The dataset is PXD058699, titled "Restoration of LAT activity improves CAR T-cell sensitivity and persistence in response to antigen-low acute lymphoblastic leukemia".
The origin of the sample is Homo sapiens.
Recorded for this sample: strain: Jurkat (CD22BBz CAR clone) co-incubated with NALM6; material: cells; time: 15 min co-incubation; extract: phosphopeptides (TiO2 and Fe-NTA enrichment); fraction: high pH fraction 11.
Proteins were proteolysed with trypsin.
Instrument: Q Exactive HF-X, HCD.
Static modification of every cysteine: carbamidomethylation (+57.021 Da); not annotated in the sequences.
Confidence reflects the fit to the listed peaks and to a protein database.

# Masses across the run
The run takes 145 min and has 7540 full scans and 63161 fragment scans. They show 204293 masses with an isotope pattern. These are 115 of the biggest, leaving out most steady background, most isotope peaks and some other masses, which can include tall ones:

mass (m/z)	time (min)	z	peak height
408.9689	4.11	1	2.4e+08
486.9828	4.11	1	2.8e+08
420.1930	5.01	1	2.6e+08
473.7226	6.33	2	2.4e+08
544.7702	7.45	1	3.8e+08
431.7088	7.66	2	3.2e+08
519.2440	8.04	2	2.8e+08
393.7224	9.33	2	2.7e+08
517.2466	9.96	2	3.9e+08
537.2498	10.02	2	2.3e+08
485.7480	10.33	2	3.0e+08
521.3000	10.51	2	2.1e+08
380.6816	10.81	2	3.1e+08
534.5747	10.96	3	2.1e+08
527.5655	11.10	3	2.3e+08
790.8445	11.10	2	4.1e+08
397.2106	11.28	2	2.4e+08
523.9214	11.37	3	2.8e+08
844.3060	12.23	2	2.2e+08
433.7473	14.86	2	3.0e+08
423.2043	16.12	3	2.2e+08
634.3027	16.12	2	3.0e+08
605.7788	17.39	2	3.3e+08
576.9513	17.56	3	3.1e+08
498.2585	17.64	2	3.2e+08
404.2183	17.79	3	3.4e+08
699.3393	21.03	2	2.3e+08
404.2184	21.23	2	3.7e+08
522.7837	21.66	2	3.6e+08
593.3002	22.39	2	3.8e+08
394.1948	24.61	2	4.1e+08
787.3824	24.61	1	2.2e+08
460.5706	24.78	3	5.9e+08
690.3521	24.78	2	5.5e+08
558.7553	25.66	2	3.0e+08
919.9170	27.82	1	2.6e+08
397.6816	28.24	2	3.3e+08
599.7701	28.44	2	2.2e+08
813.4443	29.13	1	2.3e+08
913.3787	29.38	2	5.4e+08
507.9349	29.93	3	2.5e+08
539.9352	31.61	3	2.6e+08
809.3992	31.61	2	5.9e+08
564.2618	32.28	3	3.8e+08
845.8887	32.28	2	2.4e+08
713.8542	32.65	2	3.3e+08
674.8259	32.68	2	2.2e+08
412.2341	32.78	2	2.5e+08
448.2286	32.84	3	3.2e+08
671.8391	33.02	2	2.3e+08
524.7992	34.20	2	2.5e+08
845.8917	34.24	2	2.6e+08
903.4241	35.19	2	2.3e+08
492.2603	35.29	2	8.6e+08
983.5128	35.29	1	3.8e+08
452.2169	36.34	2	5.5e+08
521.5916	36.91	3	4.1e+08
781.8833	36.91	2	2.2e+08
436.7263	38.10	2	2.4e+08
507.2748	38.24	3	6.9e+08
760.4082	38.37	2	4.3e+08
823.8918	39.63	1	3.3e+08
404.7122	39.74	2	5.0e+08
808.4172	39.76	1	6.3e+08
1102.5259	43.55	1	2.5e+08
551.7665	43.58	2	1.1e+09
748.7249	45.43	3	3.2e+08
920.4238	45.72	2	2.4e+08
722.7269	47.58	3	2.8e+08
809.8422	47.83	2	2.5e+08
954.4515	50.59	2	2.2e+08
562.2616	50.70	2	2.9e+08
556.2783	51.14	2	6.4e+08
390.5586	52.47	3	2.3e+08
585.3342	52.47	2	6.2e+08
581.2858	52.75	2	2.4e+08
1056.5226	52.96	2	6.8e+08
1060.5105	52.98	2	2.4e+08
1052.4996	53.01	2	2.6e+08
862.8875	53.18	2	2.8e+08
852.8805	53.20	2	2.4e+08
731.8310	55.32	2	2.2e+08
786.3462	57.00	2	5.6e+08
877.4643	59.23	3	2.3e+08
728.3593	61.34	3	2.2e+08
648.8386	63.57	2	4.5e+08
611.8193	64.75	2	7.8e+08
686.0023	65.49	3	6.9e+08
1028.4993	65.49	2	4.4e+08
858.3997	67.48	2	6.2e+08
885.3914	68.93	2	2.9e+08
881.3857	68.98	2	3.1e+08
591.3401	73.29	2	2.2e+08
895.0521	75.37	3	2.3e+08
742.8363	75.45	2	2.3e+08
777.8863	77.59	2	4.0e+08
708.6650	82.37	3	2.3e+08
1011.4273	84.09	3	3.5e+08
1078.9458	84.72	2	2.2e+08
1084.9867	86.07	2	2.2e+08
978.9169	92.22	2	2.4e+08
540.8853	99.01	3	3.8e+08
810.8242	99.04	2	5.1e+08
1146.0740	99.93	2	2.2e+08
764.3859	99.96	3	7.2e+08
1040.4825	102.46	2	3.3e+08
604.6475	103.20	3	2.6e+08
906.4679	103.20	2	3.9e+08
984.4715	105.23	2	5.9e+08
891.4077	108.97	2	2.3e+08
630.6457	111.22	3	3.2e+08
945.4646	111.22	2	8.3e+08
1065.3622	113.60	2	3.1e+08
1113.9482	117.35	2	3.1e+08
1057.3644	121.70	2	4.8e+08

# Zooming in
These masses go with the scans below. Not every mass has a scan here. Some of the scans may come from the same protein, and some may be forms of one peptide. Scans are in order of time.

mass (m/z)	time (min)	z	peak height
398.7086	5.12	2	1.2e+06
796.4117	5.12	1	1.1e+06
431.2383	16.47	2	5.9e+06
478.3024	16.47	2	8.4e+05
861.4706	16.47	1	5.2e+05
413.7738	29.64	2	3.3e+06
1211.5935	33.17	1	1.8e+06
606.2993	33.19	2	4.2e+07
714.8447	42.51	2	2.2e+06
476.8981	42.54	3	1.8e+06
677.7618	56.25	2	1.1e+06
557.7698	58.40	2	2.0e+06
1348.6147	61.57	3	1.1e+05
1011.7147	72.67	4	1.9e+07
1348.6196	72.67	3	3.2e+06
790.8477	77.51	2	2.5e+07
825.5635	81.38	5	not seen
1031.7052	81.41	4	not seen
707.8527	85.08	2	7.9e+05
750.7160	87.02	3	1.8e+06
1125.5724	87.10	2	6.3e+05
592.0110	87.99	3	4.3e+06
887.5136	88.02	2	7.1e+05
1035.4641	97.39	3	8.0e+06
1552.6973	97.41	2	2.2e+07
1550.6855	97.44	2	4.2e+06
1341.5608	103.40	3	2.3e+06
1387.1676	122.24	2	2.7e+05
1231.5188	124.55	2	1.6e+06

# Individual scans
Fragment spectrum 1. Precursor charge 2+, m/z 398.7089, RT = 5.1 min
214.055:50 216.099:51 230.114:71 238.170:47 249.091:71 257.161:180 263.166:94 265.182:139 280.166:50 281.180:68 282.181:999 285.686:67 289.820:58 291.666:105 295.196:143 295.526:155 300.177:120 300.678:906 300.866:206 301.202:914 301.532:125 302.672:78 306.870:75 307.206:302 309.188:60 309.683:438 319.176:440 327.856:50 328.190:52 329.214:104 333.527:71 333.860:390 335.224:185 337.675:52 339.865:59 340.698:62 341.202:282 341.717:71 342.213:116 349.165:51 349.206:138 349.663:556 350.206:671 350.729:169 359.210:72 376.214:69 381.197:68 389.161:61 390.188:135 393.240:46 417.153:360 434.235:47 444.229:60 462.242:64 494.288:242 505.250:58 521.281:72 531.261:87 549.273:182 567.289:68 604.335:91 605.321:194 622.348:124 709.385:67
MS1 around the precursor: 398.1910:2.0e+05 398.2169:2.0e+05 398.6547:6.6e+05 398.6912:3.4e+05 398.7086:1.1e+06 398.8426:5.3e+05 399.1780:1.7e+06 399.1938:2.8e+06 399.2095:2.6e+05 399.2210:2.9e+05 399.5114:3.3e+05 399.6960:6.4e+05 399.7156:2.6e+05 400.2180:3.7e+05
Fragment annotation:
265.182	y2 +NK[+4.0251]
393.240	y3 +Q
494.288	y4 +T
622.348	y5 +Q
709.385	y6 +S
376.214	y3-NH3
604.335	y5-H2O
605.321	y5-NH3
302.672	y5-H2O²⁺
Call: SSQTQNK[+4.0251]
Certainty: high, 90%
Lower-ranked matches: none
Source protein: Isoform 2 of Protein SET (SET, Q01105-2) (or a close relative)

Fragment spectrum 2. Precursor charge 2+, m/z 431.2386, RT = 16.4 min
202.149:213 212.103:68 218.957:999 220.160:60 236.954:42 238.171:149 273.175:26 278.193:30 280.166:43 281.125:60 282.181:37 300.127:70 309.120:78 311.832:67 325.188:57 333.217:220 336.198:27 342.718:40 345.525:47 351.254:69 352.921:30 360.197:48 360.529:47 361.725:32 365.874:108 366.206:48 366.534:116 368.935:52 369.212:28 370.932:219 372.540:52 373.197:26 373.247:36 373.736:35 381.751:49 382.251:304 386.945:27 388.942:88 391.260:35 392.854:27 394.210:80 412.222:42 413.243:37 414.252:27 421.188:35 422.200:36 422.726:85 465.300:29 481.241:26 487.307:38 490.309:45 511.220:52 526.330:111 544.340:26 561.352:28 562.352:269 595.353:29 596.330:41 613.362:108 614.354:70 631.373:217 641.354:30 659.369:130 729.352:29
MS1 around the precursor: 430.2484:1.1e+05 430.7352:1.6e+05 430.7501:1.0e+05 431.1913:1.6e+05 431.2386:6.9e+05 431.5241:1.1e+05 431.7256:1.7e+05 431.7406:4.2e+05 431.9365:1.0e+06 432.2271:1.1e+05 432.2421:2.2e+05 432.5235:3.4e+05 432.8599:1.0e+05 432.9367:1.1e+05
Fragment annotation:
238.171	y2 +SK[+4.0251]
351.254	y3 +L
465.300	y4 +N
562.352	y5 +P
729.352	y6 +S[+79.9663]
300.127	b2 +K[+4.0251]S[+79.9663]
511.220	b4 +PN
220.160	y2-H2O
544.340	y5-H2O
631.373	y6-H3PO4
202.149	b2-H3PO4
413.243	b4-H3PO4
526.330	b5-H3PO4
613.362	b6-H3PO4
382.251	prec-H3PO4²⁺
422.726	prec-NH3²⁺
325.188	int(PNL)
412.222	int(PNLS)
Call: K[+4.0251]S[+79.9663]PNLSK[+4.0251]
Certainty: very high, 99%
Lower-ranked matches: none
Source protein: 26S proteasome non-ATPase regulatory subunit 8 (PSMD8, P48556) (or a close relative)

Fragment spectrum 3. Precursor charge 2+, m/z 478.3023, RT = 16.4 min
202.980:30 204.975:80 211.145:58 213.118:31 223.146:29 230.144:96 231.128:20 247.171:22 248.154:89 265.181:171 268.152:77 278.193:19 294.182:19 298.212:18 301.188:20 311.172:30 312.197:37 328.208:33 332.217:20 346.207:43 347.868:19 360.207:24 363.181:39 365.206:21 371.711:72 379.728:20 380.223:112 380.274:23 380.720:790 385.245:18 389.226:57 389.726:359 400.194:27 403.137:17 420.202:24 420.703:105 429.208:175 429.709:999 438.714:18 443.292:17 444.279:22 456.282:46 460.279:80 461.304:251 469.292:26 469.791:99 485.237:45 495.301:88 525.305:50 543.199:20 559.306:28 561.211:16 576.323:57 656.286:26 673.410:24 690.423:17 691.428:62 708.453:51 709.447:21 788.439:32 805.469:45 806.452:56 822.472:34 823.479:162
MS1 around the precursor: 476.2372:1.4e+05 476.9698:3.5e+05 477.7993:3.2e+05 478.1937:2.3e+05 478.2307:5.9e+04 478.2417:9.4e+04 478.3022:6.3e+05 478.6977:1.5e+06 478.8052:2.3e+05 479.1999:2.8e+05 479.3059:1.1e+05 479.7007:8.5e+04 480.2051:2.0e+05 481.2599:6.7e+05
Fragment annotation:
265.181	y2 +NK[+4.0251]
461.304	y4 +PV
576.323	y5 +D
708.453	y6 +K[+4.0251]
823.479	y7 +D
248.154	b2 +K[+4.0251]D
380.274	b3 +K[+4.0251]
495.301	b4 +D
691.428	b6 +PV
805.469	b7 +N
247.171	y2-H2O
443.292	y4-H2O
444.279	y4-NH3
559.306	y5-NH3
806.452	y7-NH3
230.144	b2-H2O
231.128	b2-NH3
673.410	b6-H2O
788.439	b7-NH3
469.292	prec-H2O²⁺
469.791	prec-NH3²⁺
311.172	int(PVN)
363.181	int(DK[+4.0251]D)
Call: K[+4.0251]DK[+4.0251]DPVNK[+4.0251]
Certainty: very high, 99%
Lower-ranked matches: none
Source protein: Small ribosomal subunit protein eS25 (RPS25, P62851)

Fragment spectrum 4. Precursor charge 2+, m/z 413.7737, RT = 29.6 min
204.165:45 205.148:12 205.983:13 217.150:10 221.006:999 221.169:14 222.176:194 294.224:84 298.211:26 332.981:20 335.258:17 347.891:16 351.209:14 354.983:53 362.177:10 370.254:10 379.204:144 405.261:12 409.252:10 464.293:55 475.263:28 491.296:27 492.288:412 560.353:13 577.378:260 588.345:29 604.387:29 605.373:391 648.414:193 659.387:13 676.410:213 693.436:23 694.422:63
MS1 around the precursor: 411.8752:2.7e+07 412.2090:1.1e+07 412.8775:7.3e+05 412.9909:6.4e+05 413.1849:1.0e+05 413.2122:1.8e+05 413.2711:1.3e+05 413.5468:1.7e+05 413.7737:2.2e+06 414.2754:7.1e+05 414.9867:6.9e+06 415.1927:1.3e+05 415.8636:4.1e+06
Fragment annotation:
222.176	y2 +AK[+4.0251]
335.258	y3 +I
379.204	b3 +R[+6.0201]SE
492.288	b4 +L
605.373	b5 +I
676.410	b6 +A
204.165	y2-H2O
205.148	y2-NH3
362.177	b3-NH3
475.263	b4-NH3
588.345	b5-NH3
659.387	b6-NH3
351.209	a3
464.293	a4
577.378	a5
648.414	a6
405.261	prec-NH3²⁺
298.211	int(LIA)
Call: R[+6.0201]SELIAK[+4.0251]
Certainty: very high, 99%
Lower-ranked matches: none
Source protein: Isoform 2 of Protein SET (SET, Q01105-2) (or a close relative)

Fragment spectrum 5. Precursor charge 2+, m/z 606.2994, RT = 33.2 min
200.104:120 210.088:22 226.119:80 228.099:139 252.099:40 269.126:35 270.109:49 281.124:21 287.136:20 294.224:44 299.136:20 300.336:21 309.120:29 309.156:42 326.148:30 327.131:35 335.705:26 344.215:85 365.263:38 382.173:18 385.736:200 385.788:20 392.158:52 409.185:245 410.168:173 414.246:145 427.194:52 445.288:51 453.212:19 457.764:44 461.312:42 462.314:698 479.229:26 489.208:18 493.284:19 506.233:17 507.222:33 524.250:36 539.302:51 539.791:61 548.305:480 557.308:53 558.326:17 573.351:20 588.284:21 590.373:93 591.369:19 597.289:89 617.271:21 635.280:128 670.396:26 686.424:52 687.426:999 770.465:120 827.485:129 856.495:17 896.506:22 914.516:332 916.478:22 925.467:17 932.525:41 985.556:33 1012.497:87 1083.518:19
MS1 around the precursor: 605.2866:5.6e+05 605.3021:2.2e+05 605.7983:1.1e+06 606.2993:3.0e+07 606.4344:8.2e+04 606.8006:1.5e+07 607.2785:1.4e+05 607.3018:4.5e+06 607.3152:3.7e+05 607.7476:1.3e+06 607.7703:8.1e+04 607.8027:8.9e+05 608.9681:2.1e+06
Fragment annotation:
294.224	y2 +LR[+6.0201]
365.263	y3 +A
462.314	y4 +P
590.373	y5 +Q
687.426	y6 +P
344.215	y6²⁺
925.467	y8 +GT[+79.9663]
1012.497	y9 +S
200.104	b2 +QA
287.136	b3 +S
445.288	y4-NH3
573.351	y5-NH3
670.396	y6-NH3
335.705	y6-NH3²⁺
770.465	y7-H3PO4
385.736	y7-H3PO4²⁺
827.485	y8-H3PO4
414.246	y8-H3PO4²⁺
914.516	y9-H3PO4
457.764	y9-H3PO4²⁺
985.556	y10-H3PO4
493.284	y10-H3PO4²⁺
269.126	b3-H2O
270.109	b3-NH3
326.148	b4-H2O
327.131	b4-NH3
427.194	b5-H3PO4
524.250	b6-H3PO4
557.308	prec-H3PO4²⁺
597.289	prec-H2O²⁺
226.119	int(PQ)
Call: QASGT[+79.9663]PQPALR[+6.0201]
Certainty: very high, 99%
Lower-ranked matches: none
Source protein: Pleckstrin homology-like domain family B member 2 (PHLDB2, Q86SQ0)

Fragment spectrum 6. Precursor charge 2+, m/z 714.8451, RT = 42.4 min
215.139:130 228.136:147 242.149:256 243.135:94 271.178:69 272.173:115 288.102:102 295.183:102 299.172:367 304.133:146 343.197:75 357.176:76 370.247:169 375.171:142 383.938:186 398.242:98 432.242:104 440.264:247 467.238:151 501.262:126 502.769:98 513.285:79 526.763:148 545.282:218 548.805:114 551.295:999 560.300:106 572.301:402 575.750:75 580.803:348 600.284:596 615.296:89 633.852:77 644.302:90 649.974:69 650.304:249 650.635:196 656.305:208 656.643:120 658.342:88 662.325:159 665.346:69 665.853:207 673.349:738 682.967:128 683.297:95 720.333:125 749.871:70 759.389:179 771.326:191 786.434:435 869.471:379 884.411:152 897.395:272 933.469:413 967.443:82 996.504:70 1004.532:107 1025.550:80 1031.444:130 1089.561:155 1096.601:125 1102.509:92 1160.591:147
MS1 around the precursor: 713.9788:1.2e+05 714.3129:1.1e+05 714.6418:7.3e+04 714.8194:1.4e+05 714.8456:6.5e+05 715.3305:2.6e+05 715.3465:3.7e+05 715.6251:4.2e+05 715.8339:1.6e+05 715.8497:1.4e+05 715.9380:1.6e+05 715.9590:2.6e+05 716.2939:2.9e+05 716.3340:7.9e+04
Fragment annotation:
295.183	y2 +NR[+6.0201]
432.242	y3 +H
771.326	y6 +TAS[+79.9663]
884.411	y7 +I
1031.444	y8 +M[+15.9949]
242.149	b3 +AVA
299.172	b4 +G
398.242	b5 +V
545.282	b6 +M[+15.9949]
501.262	y4-H3PO4
572.301	y5-H3PO4
673.349	y6-H3PO4
786.434	y7-H3PO4
933.469	y8-H3PO4
967.443	y8-CH4SO
467.238	y8-H3PO4²⁺
1089.561	y10-H3PO4
1160.591	y11-H3PO4
580.803	y11-H3PO4²⁺
271.178	a4
370.247	a5
665.853	prec-H3PO4²⁺
228.136	int(VAG)
304.133	int(GVM[+15.9949])
375.171	int(AGVM[+15.9949])
Call: AVAGVM[+15.9949]ITAS[+79.9663]HNR[+6.0201]
Certainty: very high, 99%
Lower-ranked matches: none
Source protein: Glucose 1,6-bisphosphate synthase (PGM2L1, Q6PCE3)

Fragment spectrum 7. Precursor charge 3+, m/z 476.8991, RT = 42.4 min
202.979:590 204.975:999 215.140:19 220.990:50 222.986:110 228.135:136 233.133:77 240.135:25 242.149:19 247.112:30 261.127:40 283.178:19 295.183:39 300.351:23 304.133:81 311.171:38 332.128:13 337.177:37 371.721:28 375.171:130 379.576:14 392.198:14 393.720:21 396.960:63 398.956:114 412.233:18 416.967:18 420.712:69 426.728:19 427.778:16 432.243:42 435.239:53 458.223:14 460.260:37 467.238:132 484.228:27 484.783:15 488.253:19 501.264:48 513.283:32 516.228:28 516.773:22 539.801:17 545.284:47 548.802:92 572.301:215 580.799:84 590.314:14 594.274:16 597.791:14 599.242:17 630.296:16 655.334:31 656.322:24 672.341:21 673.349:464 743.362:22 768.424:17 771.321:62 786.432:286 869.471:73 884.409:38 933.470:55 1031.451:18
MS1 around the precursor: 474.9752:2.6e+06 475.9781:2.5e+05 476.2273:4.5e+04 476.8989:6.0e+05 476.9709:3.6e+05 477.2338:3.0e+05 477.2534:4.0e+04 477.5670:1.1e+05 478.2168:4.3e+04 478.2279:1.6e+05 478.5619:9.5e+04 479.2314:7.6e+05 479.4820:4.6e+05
The same neutral mass as scan 6, in a different charge state and at about the same time. Recurring here: that scan's b3, b6, y2, y3, y6, y7 and y8.
Fragment annotation:
295.183	y2 +NR[+6.0201]
432.243	y3 +H
599.242	y4 +S[+79.9663]
771.321	y6 +TA
884.409	y7 +I
1031.451	y8 +M[+15.9949]
516.228	y8²⁺
594.274	y10²⁺ +GV
242.149	b3 +AVA
545.284	b6 +GVM[+15.9949]
501.264	y4-H3PO4
572.301	y5-H3PO4
673.349	y6-H3PO4
337.177	y6-H3PO4²⁺
786.432	y7-H3PO4
393.720	y7-H3PO4²⁺
933.470	y8-H3PO4
467.238	y8-H3PO4²⁺
484.228	y8-CH4SO²⁺
516.773	y9-H3PO4²⁺
580.799	y11-H3PO4²⁺
228.135	int(VAG)
304.133	int(GVM[+15.9949])
375.171	int(AGVM[+15.9949])
Call: AVAGVM[+15.9949]ITAS[+79.9663]HNR[+6.0201]
Certainty: very high, 98%
Lower-ranked matches: none
Source protein: Glucose 1,6-bisphosphate synthase (PGM2L1, Q6PCE3)

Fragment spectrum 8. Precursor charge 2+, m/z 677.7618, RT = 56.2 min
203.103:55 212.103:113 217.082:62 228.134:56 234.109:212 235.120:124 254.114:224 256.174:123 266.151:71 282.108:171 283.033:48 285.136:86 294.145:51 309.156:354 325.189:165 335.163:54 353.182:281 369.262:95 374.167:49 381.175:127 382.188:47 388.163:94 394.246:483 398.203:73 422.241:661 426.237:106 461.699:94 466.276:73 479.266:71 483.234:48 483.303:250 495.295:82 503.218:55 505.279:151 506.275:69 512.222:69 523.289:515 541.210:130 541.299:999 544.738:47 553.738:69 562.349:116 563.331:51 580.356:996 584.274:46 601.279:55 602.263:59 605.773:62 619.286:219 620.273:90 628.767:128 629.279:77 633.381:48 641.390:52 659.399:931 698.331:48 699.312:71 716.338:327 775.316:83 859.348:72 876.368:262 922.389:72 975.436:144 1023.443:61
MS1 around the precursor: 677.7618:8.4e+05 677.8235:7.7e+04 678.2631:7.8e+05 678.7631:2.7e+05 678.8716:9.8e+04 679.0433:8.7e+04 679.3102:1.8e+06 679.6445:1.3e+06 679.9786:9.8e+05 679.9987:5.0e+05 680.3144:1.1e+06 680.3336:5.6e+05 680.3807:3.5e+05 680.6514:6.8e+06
Fragment annotation:
234.109	y2 +TN
619.286	y5 +HFT
716.338	y6 +P
876.368	y7 +C
975.436	y8 +V
283.033	b2 +DS[+79.9663]
217.082	y2-NH3
601.279	y5-H2O
602.263	y5-NH3
698.331	y6-H2O
699.312	y6-NH3
859.348	y7-NH3
282.108	b3-H3PO4
381.175	b4-H3PO4
541.210	b5-H3PO4
775.316	b7-H3PO4
388.163	b7-H3PO4²⁺
922.389	b8-H3PO4
461.699	b8-H3PO4²⁺
1023.443	b9-H3PO4
512.222	b9-H3PO4²⁺
628.767	prec-H3PO4²⁺
382.188	int(PHF)
483.234	int(PHFT)
Call: DS[+79.9663]PVCPHFTTN
Certainty: very high, 99%
Lower-ranked matches: none
Source protein: Lipopolysaccharide-responsive and beige-like anchor protein (LRBA, P50851)

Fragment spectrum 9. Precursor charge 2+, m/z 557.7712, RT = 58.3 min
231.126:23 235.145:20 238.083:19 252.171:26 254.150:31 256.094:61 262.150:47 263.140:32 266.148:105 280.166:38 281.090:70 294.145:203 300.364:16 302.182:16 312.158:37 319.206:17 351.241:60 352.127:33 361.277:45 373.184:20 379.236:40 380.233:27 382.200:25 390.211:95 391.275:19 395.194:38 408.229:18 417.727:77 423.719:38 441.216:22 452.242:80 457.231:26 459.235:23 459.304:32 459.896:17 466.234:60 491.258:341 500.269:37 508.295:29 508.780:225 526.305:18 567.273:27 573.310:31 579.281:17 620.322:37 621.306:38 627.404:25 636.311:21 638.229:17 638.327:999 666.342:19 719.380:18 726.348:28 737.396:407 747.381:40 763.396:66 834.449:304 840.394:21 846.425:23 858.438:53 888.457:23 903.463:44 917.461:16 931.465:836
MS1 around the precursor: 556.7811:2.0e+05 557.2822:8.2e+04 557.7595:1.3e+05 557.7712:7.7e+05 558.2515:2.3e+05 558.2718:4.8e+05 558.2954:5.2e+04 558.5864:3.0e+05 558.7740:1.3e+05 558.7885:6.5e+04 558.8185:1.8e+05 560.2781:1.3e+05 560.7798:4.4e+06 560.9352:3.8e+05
Fragment annotation:
262.150	y2 +SR
390.211	y3 +Q
491.258	y4 +T
638.327	y5 +F
737.396	y6 +V
834.449	y7 +P
417.727	y7²⁺
281.090	b2 +LS[+79.9663]
373.184	y3-NH3
620.322	y5-H2O
621.306	y5-NH3
719.380	y6-H2O
903.463	y8-H3PO4
452.242	y8-H3PO4²⁺
280.166	b3-H3PO4
379.236	b4-H3PO4
526.305	b5-H3PO4
508.780	prec-H3PO4²⁺
Call: LS[+79.9663]PVFTQSR
Certainty: very high, 99%
Lower-ranked matches: none
Source protein: Mitogen-activated protein kinase kinase kinase 1 (MAP3K1, Q13233)

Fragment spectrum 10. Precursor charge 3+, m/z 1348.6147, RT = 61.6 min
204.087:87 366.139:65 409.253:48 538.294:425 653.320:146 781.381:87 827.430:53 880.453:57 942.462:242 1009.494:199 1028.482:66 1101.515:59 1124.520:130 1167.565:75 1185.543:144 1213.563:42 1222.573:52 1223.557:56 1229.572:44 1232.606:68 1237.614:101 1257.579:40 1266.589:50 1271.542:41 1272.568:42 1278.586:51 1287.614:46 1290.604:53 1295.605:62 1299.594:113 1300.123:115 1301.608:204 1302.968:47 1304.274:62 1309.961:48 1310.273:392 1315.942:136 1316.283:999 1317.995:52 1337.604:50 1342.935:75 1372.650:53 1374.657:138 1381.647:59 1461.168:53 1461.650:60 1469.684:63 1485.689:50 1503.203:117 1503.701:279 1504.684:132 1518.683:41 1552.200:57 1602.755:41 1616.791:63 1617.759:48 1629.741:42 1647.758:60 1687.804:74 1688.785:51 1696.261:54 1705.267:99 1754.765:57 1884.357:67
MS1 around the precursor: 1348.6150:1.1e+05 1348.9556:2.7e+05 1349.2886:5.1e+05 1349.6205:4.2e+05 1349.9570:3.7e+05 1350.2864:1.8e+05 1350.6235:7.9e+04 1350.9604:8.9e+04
Fragment annotation:
409.253	y3 +IDR[+6.0201]
538.294	y4 +E
827.430	b7
942.462	b8 +D
1185.543	b11 +GAD
1271.542	b22²⁺
1461.168	b25²⁺ +EHI
1518.683	b26²⁺ +D
1485.689	y12-NH3
1222.573	b22-H3PO4²⁺
1469.684	b26-H3PO4²⁺
1647.758	b29-H3PO4²⁺
1315.942	prec-H3PO4³⁺
1342.935	prec-NH3³⁺
Call: K[+4.0251]ELNSNHDGADETS[+79.9663]EK[+4.0251]EQQEAIEHIDEVQNEIDR[+6.0201]
Certainty: low, 45%
Lower-ranked matches: K[+4.0251]ELNSNHDGADET[+79.9663]SEK[+4.0251]EQQEAIEHIDEVQNEIDR[+6.0201] [very low, 20%]
Source protein: Isoform 2 of Protein SET (SET, Q01105-2), if the peptide is right

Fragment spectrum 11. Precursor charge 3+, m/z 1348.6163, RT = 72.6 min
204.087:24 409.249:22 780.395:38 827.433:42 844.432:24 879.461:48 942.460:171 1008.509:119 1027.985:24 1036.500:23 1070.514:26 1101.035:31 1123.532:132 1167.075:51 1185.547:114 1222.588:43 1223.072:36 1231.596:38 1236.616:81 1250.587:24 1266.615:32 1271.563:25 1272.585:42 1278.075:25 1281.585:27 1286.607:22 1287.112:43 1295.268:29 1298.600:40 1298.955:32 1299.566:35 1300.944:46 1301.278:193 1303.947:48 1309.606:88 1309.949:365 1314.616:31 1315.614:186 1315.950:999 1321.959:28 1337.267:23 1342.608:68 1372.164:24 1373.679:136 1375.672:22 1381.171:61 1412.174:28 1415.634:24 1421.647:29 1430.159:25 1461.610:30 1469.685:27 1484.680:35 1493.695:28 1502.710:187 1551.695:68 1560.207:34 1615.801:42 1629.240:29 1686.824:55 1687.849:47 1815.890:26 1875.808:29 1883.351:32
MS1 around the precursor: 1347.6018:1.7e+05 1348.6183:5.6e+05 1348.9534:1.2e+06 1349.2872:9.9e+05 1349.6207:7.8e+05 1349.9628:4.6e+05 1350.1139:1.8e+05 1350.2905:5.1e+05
Fragment annotation:
409.249	y3 +IDR[+6.0201]
780.395	y6 +QNE
879.461	y7 +V
1008.509	y8 +E
1123.532	y9 +D
1236.616	y10 +I
1373.679	y11 +H
1502.710	y12 +E
1615.801	y13 +I
1686.824	y14 +A
1815.890	y15 +E
1036.500	y17²⁺ +QQ
1101.035	y18²⁺ +E
1167.075	y19²⁺ +K[+4.0251]
1231.596	y20²⁺ +E
1430.159	y23²⁺ +ETS[+79.9663]
1551.695	y26²⁺ +GAD
827.433	b7
942.460	b8 +D
1070.514	b10 +GA
1185.547	b11 +D
1415.634	b13 +ET
1271.563	b22²⁺
1027.985	y17-NH3²⁺
1381.171	y23-H3PO4²⁺
1421.647	y23-NH3²⁺
1560.207	y27-H3PO4²⁺
1484.680	b14-H3PO4
1222.588	b22-H3PO4²⁺
1287.112	b23-H3PO4²⁺
1412.174	b25-H3PO4²⁺
1469.685	b26-H3PO4²⁺
1883.351	b33-H3PO4²⁺
1315.950	prec-H3PO4³⁺
1342.608	prec-H2O³⁺
Call: K[+4.0251]ELNSNHDGADETS[+79.9663]EK[+4.0251]EQQEAIEHIDEVQNEIDR[+6.0201]
Certainty: high, 95%
Lower-ranked matches: none
Source protein: Isoform 2 of Protein SET (SET, Q01105-2)

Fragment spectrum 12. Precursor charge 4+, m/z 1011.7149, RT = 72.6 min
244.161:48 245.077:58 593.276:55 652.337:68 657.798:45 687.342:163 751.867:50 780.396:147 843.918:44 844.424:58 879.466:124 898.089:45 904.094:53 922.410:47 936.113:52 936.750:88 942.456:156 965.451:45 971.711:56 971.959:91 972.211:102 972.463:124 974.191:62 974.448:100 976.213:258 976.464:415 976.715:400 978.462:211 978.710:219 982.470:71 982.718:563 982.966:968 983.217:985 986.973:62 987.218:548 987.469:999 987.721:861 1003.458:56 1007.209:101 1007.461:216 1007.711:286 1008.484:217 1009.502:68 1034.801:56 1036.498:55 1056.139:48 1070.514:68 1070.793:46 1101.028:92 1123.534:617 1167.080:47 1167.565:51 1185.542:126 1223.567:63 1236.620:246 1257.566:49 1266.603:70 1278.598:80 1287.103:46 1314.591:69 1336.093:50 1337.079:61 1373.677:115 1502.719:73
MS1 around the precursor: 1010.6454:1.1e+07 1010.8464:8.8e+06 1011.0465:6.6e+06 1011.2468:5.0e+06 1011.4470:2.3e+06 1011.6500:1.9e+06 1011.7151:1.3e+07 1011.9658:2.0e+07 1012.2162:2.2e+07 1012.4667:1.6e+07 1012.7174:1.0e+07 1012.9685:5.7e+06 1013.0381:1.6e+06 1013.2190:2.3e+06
Same neutral mass as scan 11, at another charge and at about the same time. Recurring here: that scan's y7, y9, y10, y11, y12, y17²⁺, y18²⁺ and y19²⁺.
Fragment annotation:
652.337	y5
780.396	y6 +Q
879.466	y7 +V
1123.534	y9 +DE
1236.620	y10 +I
1373.677	y11 +H
687.342	y11²⁺
1502.719	y12 +E
751.867	y12²⁺
843.918	y14²⁺ +AI
1036.498	y17²⁺ +QQE
1101.028	y18²⁺ +E
1167.080	y19²⁺ +K[+4.0251]
1034.801	y26³⁺
942.456	b8
1070.514	b10 +GA
1185.542	b11 +D
593.276	b11²⁺
1314.591	b12 +E
657.798	b12²⁺
922.410	b16²⁺
1336.093	b23²⁺
936.750	b24³⁺ +H
974.448	b25³⁺ +I
244.161	b2-H2O
1287.103	b23-H3PO4²⁺
987.218	prec-H3PO4⁴⁺
1007.209	prec-H2O⁴⁺
1007.461	prec-NH3⁴⁺
844.424	y14²⁺ M+1
987.469	prec-H3PO4⁴⁺ M+1
987.721	prec-H3PO4⁴⁺ M+2
1007.711	prec-NH3⁴⁺ M+1
Call: K[+4.0251]ELNSNHDGADETS[+79.9663]EK[+4.0251]EQQEAIEHIDEVQNEIDR[+6.0201]
Certainty: low, 55%
Lower-ranked matches: K[+4.0251]ELNSNHDGADET[+79.9663]SEK[+4.0251]EQQEAIEHIDEVQNEIDR[+6.0201] [very low, 35%]
Source protein: Isoform 2 of Protein SET (SET, Q01105-2)

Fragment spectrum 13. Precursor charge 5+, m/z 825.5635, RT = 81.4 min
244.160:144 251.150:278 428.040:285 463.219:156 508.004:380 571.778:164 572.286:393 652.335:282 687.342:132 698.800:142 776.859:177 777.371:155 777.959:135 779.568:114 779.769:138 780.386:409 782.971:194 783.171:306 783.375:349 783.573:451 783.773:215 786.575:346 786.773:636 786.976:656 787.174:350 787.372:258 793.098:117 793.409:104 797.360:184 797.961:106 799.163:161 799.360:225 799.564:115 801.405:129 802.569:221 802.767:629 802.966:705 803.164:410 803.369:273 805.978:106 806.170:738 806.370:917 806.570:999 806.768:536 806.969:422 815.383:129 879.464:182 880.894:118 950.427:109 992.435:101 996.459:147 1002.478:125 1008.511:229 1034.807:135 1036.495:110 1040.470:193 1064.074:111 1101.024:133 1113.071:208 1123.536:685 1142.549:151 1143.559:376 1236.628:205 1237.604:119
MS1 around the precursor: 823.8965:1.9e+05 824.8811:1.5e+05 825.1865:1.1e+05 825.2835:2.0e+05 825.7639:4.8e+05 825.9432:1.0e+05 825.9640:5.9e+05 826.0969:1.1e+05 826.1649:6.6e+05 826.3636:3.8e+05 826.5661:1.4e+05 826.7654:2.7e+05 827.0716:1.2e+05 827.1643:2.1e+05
Compared with scan 11, this peptide measures about 79.95 Da heavier. The peaks in common include scan 11's y6, y7, y8, y9, y10, y17²⁺ and y18²⁺.
Fragment annotation:
652.335	y5
780.386	y6 +Q
879.464	y7 +V
1008.511	y8 +E
1123.536	y9 +D
1236.628	y10 +I
687.342	y11²⁺ +H
1036.495	y17²⁺
1101.024	y18²⁺ +E
1034.807	y26³⁺
244.160	b2-H2O
805.978	prec-H3PO4⁵⁺
Call: K[+4.0251]ELNS[+79.9663]NHDGADETS[+79.9663]EK[+4.0251]EQQEAIEHIDEVQNEIDR[+6.0201]
Certainty: low, 50%
Lower-ranked matches: K[+4.0251]ELNS[+79.9663]NHDGADET[+79.9663]SEK[+4.0251]EQQEAIEHIDEVQNEIDR[+6.0201] [very low, 25%]; K[+4.0251]ELNSNHDGADET[+79.9663]S[+79.9663]EK[+4.0251]EQQEAIEHIDEVQNEIDR[+6.0201] [very low, 10%]
Source protein: Isoform 2 of Protein SET (SET, Q01105-2)

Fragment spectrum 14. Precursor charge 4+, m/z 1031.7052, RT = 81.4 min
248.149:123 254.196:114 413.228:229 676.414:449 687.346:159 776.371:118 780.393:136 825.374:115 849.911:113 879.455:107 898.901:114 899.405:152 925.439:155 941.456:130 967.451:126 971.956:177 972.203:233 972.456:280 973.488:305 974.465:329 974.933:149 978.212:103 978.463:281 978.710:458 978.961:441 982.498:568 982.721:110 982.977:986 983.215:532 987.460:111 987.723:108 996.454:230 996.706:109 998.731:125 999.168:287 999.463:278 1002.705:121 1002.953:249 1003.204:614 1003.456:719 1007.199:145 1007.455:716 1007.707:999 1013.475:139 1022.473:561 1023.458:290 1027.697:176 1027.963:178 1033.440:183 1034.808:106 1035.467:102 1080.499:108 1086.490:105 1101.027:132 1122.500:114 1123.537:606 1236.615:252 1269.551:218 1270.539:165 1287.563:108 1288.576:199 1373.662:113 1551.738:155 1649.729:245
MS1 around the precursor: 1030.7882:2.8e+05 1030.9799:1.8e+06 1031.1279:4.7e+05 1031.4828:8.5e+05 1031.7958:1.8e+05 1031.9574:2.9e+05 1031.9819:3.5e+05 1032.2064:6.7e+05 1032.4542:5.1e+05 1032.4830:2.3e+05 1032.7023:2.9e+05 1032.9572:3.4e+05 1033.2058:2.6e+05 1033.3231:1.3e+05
Fragment annotation:
780.393	y6
879.455	y7 +V
1123.537	y9 +DE
1236.615	y10 +I
1373.662	y11 +H
687.346	y11²⁺
972.456	y16²⁺
1101.027	y18²⁺ +EQ
1034.808	y26³⁺
1007.199	prec-H3PO4⁴⁺
Call: K[+4.0251]ELNS[+79.9663]NHDGADETS[+79.9663]EK[+4.0251]EQQEAIEHIDEVQNEIDR[+6.0201]
Certainty: very low, 30%
Lower-ranked matches: K[+4.0251]ELNSNHDGADET[+79.9663]S[+79.9663]EK[+4.0251]EQQEAIEHIDEVQNEIDR[+6.0201] [very low, 15%]; K[+4.0251]ELNS[+79.9663]NHDGADET[+79.9663]SEK[+4.0251]EQQEAIEHIDEVQNEIDR[+6.0201] [very low, 15%]
Source protein: Isoform 2 of Protein SET (SET, Q01105-2), if the peptide is right

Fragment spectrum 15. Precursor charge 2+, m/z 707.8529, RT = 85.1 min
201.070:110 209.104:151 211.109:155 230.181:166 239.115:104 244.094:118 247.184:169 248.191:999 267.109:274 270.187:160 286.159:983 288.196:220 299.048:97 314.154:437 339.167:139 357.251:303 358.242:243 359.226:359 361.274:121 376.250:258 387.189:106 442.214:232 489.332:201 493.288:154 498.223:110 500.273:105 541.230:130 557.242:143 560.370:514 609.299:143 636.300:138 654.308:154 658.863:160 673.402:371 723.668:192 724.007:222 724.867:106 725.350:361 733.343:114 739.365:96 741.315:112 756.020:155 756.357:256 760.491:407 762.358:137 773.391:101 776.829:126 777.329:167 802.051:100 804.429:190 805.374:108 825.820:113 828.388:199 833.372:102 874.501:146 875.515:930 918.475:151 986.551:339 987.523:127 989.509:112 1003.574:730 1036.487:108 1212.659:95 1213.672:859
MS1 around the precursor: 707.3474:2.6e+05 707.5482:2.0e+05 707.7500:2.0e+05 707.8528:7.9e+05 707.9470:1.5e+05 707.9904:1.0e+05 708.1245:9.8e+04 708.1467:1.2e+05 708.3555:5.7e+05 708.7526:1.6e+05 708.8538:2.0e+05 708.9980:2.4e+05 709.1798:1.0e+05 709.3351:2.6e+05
Fragment annotation:
248.191	y2 +PK[+4.0251]
376.250	y3 +Q
489.332	y4 +L
560.370	y5 +A
760.491	y7 +SL
875.515	y8 +D
1003.574	y9 +Q
299.048	b2 +MS[+79.9663]
230.181	y2-H2O
358.242	y3-H2O
359.226	y3-NH3
986.551	y9-NH3
493.288	y9-H2O²⁺
201.070	b2-H3PO4
314.154	b3-H3PO4
442.214	b4-H3PO4
557.242	b5-H3PO4
828.388	b8-H3PO4
658.863	prec-H3PO4²⁺
244.094	int(QD)
387.189	int(DSLA)
Call: MS[+79.9663]IQDSLALQPK[+4.0251]
Certainty: very high, 99%
Lower-ranked matches: none
Source protein: Pleckstrin homology-like domain family B member 2 (PHLDB2, Q86SQ0)

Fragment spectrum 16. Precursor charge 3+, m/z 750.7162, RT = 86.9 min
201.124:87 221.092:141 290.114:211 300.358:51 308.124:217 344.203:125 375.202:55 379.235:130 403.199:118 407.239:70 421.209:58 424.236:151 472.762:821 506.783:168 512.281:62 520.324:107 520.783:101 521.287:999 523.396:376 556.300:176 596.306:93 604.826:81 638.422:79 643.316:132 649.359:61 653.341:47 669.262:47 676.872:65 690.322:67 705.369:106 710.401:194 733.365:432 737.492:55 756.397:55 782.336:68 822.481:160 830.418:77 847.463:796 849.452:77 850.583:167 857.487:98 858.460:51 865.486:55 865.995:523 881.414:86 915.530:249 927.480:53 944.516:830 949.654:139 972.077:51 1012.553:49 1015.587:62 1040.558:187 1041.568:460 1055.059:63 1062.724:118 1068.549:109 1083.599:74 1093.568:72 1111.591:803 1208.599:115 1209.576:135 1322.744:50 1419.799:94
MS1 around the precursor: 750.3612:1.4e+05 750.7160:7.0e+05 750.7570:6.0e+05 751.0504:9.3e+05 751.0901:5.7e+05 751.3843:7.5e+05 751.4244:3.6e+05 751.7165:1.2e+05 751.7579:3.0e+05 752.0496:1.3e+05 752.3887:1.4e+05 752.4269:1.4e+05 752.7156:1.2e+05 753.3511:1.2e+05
Fragment annotation:
407.239	y3 +PER[+6.0201]
520.324	y4 +I
649.359	y5 +E
847.463	y7 +PT
424.236	y7²⁺
944.516	y8 +P
472.762	y8²⁺
1041.568	y9 +P
521.287	y9²⁺
1322.744	y12 +PIA
1419.799	y13 +P
710.401	y13²⁺
1209.576	b11
512.281	y9-H2O²⁺
596.306	b6-H3PO4
733.365	b7-H3PO4
830.418	b8-H3PO4
927.480	b9-H3PO4
1040.558	b10-H3PO4
520.783	b10-H3PO4²⁺
1111.591	b11-H3PO4
556.300	b11-H3PO4²⁺
604.826	b12-H3PO4²⁺
379.235	int(PPIA)
Call: AS[+79.9663]LENVHPPIAPPPTEIPER[+6.0201]
Certainty: very high, 99%
Lower-ranked matches: none
Source protein: E3 ubiquitin-protein ligase Hakai (CBLL1, Q75N03)

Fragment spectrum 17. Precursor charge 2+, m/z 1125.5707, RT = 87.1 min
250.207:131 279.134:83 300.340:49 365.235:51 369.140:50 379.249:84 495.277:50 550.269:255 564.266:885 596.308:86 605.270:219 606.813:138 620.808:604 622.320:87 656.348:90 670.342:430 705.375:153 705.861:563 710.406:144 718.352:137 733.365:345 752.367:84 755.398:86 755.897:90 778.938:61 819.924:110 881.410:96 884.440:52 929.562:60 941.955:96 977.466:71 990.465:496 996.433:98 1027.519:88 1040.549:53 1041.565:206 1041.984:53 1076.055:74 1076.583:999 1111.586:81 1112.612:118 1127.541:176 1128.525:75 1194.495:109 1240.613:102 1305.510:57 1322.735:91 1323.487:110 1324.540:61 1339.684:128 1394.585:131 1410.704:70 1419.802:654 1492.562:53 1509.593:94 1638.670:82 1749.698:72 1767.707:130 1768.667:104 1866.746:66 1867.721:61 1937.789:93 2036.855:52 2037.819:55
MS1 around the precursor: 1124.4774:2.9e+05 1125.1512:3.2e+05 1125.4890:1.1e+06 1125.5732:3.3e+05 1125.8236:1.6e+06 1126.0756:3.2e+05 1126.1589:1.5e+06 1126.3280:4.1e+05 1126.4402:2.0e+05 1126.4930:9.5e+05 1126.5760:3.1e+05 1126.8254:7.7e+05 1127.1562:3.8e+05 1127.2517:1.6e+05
The same neutral mass as scan 16, at another charge and at about the same time. The peaks in common include scan 16's y9, y12, y13 and y13²⁺.
Fragment annotation:
1041.565	y9
1112.612	y10 +A
1322.735	y12 +PI
1419.802	y13 +P
710.406	y13²⁺
778.938	y14²⁺ +H
596.308	b6-H3PO4
733.365	b7-H3PO4
1040.549	b10-H3PO4
1111.586	b11-H3PO4
1076.583	prec-H3PO4²⁺
Call: AS[+79.9663]LENVHPPIAPPPTEIPER[+6.0201]
Certainty: moderate, 80%
Lower-ranked matches: none
Source protein: E3 ubiquitin-protein ligase Hakai (CBLL1, Q75N03), if the peptide is right

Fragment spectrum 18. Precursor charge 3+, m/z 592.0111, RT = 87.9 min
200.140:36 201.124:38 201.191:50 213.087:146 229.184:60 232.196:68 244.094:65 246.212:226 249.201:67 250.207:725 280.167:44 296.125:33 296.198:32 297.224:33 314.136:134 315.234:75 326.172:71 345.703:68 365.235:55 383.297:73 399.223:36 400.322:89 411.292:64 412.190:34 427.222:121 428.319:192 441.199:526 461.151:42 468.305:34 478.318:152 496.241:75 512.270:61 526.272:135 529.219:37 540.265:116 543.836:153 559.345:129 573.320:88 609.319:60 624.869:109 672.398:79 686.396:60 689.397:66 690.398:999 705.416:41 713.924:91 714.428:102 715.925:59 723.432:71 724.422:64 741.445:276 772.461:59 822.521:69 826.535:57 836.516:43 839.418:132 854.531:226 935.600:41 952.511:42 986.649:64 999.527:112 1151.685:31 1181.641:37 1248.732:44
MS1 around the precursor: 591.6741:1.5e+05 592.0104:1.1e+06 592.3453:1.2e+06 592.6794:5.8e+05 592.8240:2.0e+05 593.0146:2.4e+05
Fragment annotation:
250.207	y2 +VK[+4.0251]
365.235	y3 +D
478.318	y4 +L
690.398	y6 +PD
345.703	y6²⁺
822.521	y7 +K[+4.0251]
935.600	y8 +L
468.305	y8²⁺
1151.685	y10 +TD
1248.732	y11 +P
624.869	y11²⁺
246.212	b2 +K[+4.0251]L
839.418	b7
952.511	b8 +L
232.196	y2-H2O
715.925	y13-H3PO4²⁺
772.461	y14-H3PO4²⁺
229.184	b2-NH3
315.234	b3-H3PO4
428.319	b4-H3PO4
741.445	b7-H3PO4
854.531	b8-H3PO4
986.649	b9-H3PO4
713.924	b13-H3PO4²⁺
213.087	int(PD)
296.125	int(PTD-H2O)
314.136	int(PTD)
326.172	int(PDL)
427.222	int(LPTD)
441.199	int(PDLD)
540.265	int(PDLDV)
714.428	b13-H3PO4²⁺ M+1
Call: K[+4.0251]LS[+79.9663]LPTDLK[+4.0251]PDLDVK[+4.0251]
Certainty: very high, 99%
Lower-ranked matches: none
Source protein: Syntaxin-binding protein 5 (STXBP5, Q5T5C0)

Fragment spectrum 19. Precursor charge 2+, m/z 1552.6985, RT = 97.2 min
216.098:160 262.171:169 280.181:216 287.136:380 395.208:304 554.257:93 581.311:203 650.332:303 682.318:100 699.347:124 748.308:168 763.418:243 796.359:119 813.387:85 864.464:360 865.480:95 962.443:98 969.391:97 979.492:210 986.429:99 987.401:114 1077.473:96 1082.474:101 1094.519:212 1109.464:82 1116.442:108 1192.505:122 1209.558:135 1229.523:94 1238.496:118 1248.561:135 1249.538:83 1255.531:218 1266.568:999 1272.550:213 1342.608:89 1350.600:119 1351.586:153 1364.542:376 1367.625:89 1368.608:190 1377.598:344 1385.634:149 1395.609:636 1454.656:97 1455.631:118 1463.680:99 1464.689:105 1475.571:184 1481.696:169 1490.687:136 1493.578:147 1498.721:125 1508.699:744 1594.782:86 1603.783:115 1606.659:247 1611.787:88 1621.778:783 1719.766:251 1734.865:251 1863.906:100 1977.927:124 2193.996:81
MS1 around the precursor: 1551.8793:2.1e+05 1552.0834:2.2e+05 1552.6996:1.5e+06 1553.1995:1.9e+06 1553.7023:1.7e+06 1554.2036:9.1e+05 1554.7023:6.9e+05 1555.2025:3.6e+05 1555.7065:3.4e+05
Fragment annotation:
280.181	y2 +EK[+4.0251]
395.208	y3 +D
581.311	y5 +SV
748.308	y6 +S[+79.9663]
962.443	y8 +TL
1077.473	y9 +D
1192.505	y10 +D
1364.542	y12 +GD
1493.578	y13 +E
1606.659	y14 +L
1719.766	y15 +L
216.098	b2 +SQ
287.136	b3 +A
699.347	b7
813.387	b8 +N
1272.550	b12
1385.634	b13 +I
1498.721	b14 +L
1611.787	b15 +L
262.171	y2-H2O
650.332	y6-H3PO4
763.418	y7-H3PO4
864.464	y8-H3PO4
979.492	y9-H3PO4
1094.519	y10-H3PO4
1209.558	y11-H3PO4
1266.568	y12-H3PO4
1395.609	y13-H3PO4
1475.571	y13-H2O
1508.699	y14-H3PO4
1621.778	y15-H3PO4
1734.865	y16-H3PO4
1863.906	y17-H3PO4
1977.927	y18-H3PO4
554.257	b6-NH3
682.318	b7-NH3
796.359	b8-NH3
1255.531	b12-NH3
1367.625	b13-H2O
1368.608	b13-NH3
1481.696	b14-NH3
1594.782	b15-NH3
Call: SQALGNQNSENEILLEGDDDTLS[+79.9663]SVDEK[+4.0251]
Certainty: very high, 98%
Lower-ranked matches: none
Source protein: Lipopolysaccharide-responsive and beige-like anchor protein (LRBA, P50851)

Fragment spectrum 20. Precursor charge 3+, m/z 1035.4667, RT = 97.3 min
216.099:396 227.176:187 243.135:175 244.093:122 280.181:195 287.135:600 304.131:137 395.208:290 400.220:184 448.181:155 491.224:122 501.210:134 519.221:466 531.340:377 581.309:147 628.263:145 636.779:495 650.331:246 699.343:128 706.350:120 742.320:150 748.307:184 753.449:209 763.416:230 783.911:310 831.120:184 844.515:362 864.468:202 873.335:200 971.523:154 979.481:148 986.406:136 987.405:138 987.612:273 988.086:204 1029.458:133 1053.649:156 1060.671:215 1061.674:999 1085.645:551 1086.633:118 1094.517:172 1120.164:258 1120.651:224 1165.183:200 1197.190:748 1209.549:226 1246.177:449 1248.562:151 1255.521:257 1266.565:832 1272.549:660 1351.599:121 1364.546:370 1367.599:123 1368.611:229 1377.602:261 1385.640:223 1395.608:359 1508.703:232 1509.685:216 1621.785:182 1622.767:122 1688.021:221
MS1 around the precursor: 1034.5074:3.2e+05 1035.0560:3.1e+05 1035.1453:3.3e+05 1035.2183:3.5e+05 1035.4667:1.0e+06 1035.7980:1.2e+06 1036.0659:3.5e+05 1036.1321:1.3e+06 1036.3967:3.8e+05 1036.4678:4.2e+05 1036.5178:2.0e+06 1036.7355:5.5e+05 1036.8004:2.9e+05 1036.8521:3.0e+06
The same neutral mass as scan 19, in a different charge state and at about the same time. Recurring here: that scan's b7, b12, b13, y2, y3, y5, y6 and y12.
Fragment annotation:
280.181	y2 +EK[+4.0251]
395.208	y3 +D
581.309	y5 +SV
748.307	y6 +S[+79.9663]
1364.546	y12
216.099	b2 +SQ
287.135	b3 +A
400.220	b4 +L
699.343	b7 +GNQ
1029.458	b10 +NSE
1272.549	b12 +NE
1385.640	b13 +I
650.331	y6-H3PO4
763.416	y7-H3PO4
864.468	y8-H3PO4
1094.517	y10-H3PO4
1209.549	y11-H3PO4
1266.565	y12-H3PO4
1395.608	y13-H3PO4
1508.703	y14-H3PO4
1621.785	y15-H3PO4
1255.521	b12-NH3
1368.611	b13-NH3
227.176	int(IL)
243.135	int(EI)
244.093	int(EN)
Call: SQALGNQNSENEILLEGDDDTLS[+79.9663]SVDEK[+4.0251]
Certainty: high, 95%
Lower-ranked matches: none
Source protein: Lipopolysaccharide-responsive and beige-like anchor protein (LRBA, P50851)

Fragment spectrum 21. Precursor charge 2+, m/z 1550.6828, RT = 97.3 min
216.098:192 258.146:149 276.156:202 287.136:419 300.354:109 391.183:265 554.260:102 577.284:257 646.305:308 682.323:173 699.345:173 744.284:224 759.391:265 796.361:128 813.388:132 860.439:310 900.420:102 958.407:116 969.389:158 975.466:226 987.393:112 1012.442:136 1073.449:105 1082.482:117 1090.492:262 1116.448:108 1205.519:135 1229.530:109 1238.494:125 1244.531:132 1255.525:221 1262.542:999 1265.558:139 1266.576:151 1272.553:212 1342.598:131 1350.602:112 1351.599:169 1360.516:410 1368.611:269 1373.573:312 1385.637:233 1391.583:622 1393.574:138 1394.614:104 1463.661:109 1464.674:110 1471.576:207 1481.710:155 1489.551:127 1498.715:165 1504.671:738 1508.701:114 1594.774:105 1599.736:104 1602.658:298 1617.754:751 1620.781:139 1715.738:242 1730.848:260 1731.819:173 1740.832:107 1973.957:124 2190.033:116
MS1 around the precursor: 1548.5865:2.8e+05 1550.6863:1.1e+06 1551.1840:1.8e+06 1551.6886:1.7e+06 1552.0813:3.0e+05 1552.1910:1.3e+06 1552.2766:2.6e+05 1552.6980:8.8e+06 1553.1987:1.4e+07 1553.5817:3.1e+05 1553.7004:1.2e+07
Compared with scan 20, this peptide measures about 4.03 Da lighter. The peaks in common include that scan's b2, b3, b7, b12 and b13. Moved by the same mass: that scan's y2 to 276.156, y3 to 391.183, y6 to 744.284, y12 to 1360.516.
Fragment annotation:
276.156	y2 +EK
391.183	y3 +D
744.284	y6 +SS[+79.9663]V
958.407	y8 +TL
1073.449	y9 +D
1360.516	y12 +GDD
1489.551	y13 +E
1602.658	y14 +L
1715.738	y15 +L
1265.558	y22²⁺
216.098	b2 +SQ
287.136	b3 +A
699.345	b7
813.388	b8 +N
900.420	b9 +S
1272.553	b12 +ENE
1385.637	b13 +I
1498.715	b14 +L
1740.832	b16 +LE
258.146	y2-H2O
646.305	y6-H3PO4
759.391	y7-H3PO4
860.439	y8-H3PO4
975.466	y9-H3PO4
1090.492	y10-H3PO4
1205.519	y11-H3PO4
1262.542	y12-H3PO4
1391.583	y13-H3PO4
1504.671	y14-H3PO4
1617.754	y15-H3PO4
1730.848	y16-H3PO4
554.260	b6-NH3
682.323	b7-NH3
796.361	b8-NH3
1012.442	b10-NH3
1255.525	b12-NH3
1368.611	b13-NH3
1481.710	b14-NH3
1594.774	b15-NH3
Call: SQALGNQNSENEILLEGDDDTLSS[+79.9663]VDEK
Certainty: low, 60%
Lower-ranked matches: SQALGNQNSENEILLEGDDDTLS[+79.9663]SVDEK [low, 40%]
Source protein: Lipopolysaccharide-responsive and beige-like anchor protein (LRBA, P50851)

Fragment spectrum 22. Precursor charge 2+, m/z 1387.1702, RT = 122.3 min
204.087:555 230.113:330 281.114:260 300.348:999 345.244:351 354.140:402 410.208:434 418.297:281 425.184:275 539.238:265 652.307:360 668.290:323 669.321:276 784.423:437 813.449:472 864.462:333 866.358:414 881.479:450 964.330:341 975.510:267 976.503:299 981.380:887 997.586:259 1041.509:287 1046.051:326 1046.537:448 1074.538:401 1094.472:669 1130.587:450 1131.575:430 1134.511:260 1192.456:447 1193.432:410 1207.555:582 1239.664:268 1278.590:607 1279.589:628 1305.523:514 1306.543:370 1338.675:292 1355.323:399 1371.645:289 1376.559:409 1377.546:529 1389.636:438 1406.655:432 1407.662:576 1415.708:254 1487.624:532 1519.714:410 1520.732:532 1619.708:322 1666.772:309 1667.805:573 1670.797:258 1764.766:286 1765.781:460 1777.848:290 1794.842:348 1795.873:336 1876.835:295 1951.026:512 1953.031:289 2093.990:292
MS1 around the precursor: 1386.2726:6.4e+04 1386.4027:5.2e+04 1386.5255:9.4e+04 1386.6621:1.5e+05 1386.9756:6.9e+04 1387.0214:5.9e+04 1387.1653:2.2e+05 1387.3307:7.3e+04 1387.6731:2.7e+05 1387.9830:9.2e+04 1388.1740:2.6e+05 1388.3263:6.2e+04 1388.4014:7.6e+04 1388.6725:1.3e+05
Fragment annotation:
410.208	y3 +NDR[+6.0201]
668.290	y5 +EE
964.330	y7 +S[+79.9663]E
1305.523	y10 +LLD
1376.559	y11 +A
1764.766	y14 +FIQ
881.479	b10
866.358	y7-H3PO4
981.380	y8-H3PO4
1094.472	y9-H3PO4
1207.555	y10-H3PO4
1278.590	y11-H3PO4
1519.714	y13-H3PO4
1794.842	y15-H3PO4
1279.589	y11-H3PO4 M+1
1765.781	y14 M+1
Call: LVQGGGAANLQFIQALLDS[+79.9663]EEENDR[+6.0201]
Certainty: high, 90%
Lower-ranked matches: none
Source protein: DDB1- and CUL4-associated factor 11 (DCAF11, Q8TEB1)

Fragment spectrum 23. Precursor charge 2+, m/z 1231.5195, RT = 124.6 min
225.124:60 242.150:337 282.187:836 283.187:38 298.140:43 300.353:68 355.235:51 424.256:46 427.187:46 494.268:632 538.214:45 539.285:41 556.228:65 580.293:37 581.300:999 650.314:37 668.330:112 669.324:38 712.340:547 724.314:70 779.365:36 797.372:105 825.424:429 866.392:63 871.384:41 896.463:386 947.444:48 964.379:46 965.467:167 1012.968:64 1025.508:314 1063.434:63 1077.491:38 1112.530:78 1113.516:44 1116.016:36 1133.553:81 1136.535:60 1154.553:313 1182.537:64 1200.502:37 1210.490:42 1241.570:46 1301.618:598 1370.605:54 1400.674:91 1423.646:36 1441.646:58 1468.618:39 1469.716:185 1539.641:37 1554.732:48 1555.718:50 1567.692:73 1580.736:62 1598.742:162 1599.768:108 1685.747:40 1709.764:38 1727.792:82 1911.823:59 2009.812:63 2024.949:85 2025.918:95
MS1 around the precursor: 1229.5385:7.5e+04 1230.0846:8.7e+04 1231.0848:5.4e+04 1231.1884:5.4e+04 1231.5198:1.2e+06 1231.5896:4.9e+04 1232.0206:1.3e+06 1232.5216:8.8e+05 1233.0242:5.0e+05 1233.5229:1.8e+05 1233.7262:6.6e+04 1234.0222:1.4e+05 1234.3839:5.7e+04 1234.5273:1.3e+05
Fragment annotation:
282.187	y2 +TR[+6.0201]
494.268	y4 +PD
581.300	y5 +S
712.340	y6 +M
825.424	y7 +L
896.463	y8 +A
1025.508	y9 +E
1154.553	y10 +E
1301.618	y11 +F
1400.674	y12 +V
1567.692	y13 +S[+79.9663]
242.150	b2 +LQ
355.235	b3 +L
1136.535	y10-H2O
1469.716	y13-H3PO4
1598.742	y14-H3PO4
1727.792	y15-H3PO4
2009.812	y17-H3PO4
225.124	b2-NH3
424.256	b4-H3PO4
539.285	b5-H3PO4
668.330	b6-H3PO4
797.372	b7-H3PO4
1063.434	b9-H3PO4
1539.641	b13-H3PO4
1182.537	prec-H3PO4²⁺
Call: LQLS[+79.9663]DEES[+79.9663]VFEEALMSPDTR[+6.0201]
Certainty: very high, 99%
Lower-ranked matches: none
Source protein: Pleckstrin homology-like domain family B member 2 (PHLDB2, Q86SQ0)

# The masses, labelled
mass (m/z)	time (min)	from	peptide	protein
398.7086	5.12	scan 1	SSQTQNK[+4.0251]	SET (or a close relative)
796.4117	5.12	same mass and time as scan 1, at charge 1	SSQTQNK[+4.0251]	SET (or a close relative)
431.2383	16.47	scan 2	K[+4.0251]S[+79.9663]PNLSK[+4.0251]	PSMD8 (or a close relative)
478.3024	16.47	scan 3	K[+4.0251]DK[+4.0251]DPVNK[+4.0251]	RPS25
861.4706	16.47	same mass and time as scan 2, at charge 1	K[+4.0251]S[+79.9663]PNLSK[+4.0251]	PSMD8 (or a close relative)
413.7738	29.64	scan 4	R[+6.0201]SELIAK[+4.0251]	SET (or a close relative)
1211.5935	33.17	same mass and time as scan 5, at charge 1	QASGT[+79.9663]PQPALR[+6.0201]	PHLDB2
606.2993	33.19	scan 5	QASGT[+79.9663]PQPALR[+6.0201]	PHLDB2
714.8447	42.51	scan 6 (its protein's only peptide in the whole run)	AVAGVM[+15.9949]ITAS[+79.9663]HNR[+6.0201]	PGM2L1 (rests on one peptide)
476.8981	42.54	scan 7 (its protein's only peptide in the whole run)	AVAGVM[+15.9949]ITAS[+79.9663]HNR[+6.0201]	PGM2L1 (rests on one peptide)
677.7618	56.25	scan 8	DS[+79.9663]PVCPHFTTN	LRBA
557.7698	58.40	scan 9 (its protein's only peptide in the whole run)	LS[+79.9663]PVFTQSR	MAP3K1 (rests on one peptide)
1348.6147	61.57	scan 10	K[+4.0251]ELNSNHDGADETS[+79.9663]EK[+4.0251]EQQEAIEHIDEVQNEIDR[+6.0201] (only a guess)	SET, if the peptide is right
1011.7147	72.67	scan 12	K[+4.0251]ELNSNHDGADETS[+79.9663]EK[+4.0251]EQQEAIEHIDEVQNEIDR[+6.0201] (site uncertain)	SET
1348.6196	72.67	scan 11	K[+4.0251]ELNSNHDGADETS[+79.9663]EK[+4.0251]EQQEAIEHIDEVQNEIDR[+6.0201]	SET
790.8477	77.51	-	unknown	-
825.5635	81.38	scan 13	K[+4.0251]ELNS[+79.9663]NHDGADETS[+79.9663]EK[+4.0251]EQQEAIEHIDEVQNEIDR[+6.0201] (site uncertain)	SET
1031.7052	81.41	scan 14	K[+4.0251]ELNS[+79.9663]NHDGADETS[+79.9663]EK[+4.0251]EQQEAIEHIDEVQNEIDR[+6.0201] (only a guess)	SET, if the peptide is right
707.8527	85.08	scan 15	MS[+79.9663]IQDSLALQPK[+4.0251]	PHLDB2
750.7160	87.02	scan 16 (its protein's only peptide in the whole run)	AS[+79.9663]LENVHPPIAPPPTEIPER[+6.0201]	CBLL1 (rests on one peptide)
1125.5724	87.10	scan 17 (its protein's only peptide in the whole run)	AS[+79.9663]LENVHPPIAPPPTEIPER[+6.0201] (uncertain)	CBLL1, if the peptide is right (rests on one peptide)
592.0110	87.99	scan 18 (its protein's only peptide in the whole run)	K[+4.0251]LS[+79.9663]LPTDLK[+4.0251]PDLDVK[+4.0251]	STXBP5 (rests on one peptide)
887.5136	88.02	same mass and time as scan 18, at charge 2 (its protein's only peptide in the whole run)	K[+4.0251]LS[+79.9663]LPTDLK[+4.0251]PDLDVK[+4.0251]	STXBP5 (rests on one peptide)
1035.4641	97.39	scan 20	SQALGNQNSENEILLEGDDDTLS[+79.9663]SVDEK[+4.0251]	LRBA
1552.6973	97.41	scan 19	SQALGNQNSENEILLEGDDDTLS[+79.9663]SVDEK[+4.0251]	LRBA
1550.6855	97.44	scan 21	SQALGNQNSENEILLEGDDDTLSS[+79.9663]VDEK (site uncertain)	LRBA
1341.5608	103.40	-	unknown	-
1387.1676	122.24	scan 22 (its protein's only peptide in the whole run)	LVQGGGAANLQFIQALLDS[+79.9663]EEENDR[+6.0201]	DCAF11 (rests on one peptide)
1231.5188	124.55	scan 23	LQLS[+79.9663]DEES[+79.9663]VFEEALMSPDTR[+6.0201]	PHLDB2

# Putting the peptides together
- Scans 1, 4, 11, 12 and 13: 3 peptides of Isoform 2 of Protein SET (SET, Q01105-2). These scans cover residues 11-44, 71-77 and 170-176 of its 277 residues. 2 of the peptides could also come from a close relative. Scans 10 and 14 may belong here too.
- Scans 5, 15 and 23: 3 peptides of Pleckstrin homology-like domain family B member 2 (PHLDB2, Q86SQ0). These scans cover residues 211-222, 400-410 and 486-505 of its 1253 residues.
- Scans 8, 19, 20 and 21: 2 peptides of Lipopolysaccharide-responsive and beige-like anchor protein (LRBA, P50851). These scans cover residues 978-988 and 2042-2069 of its 2863 residues.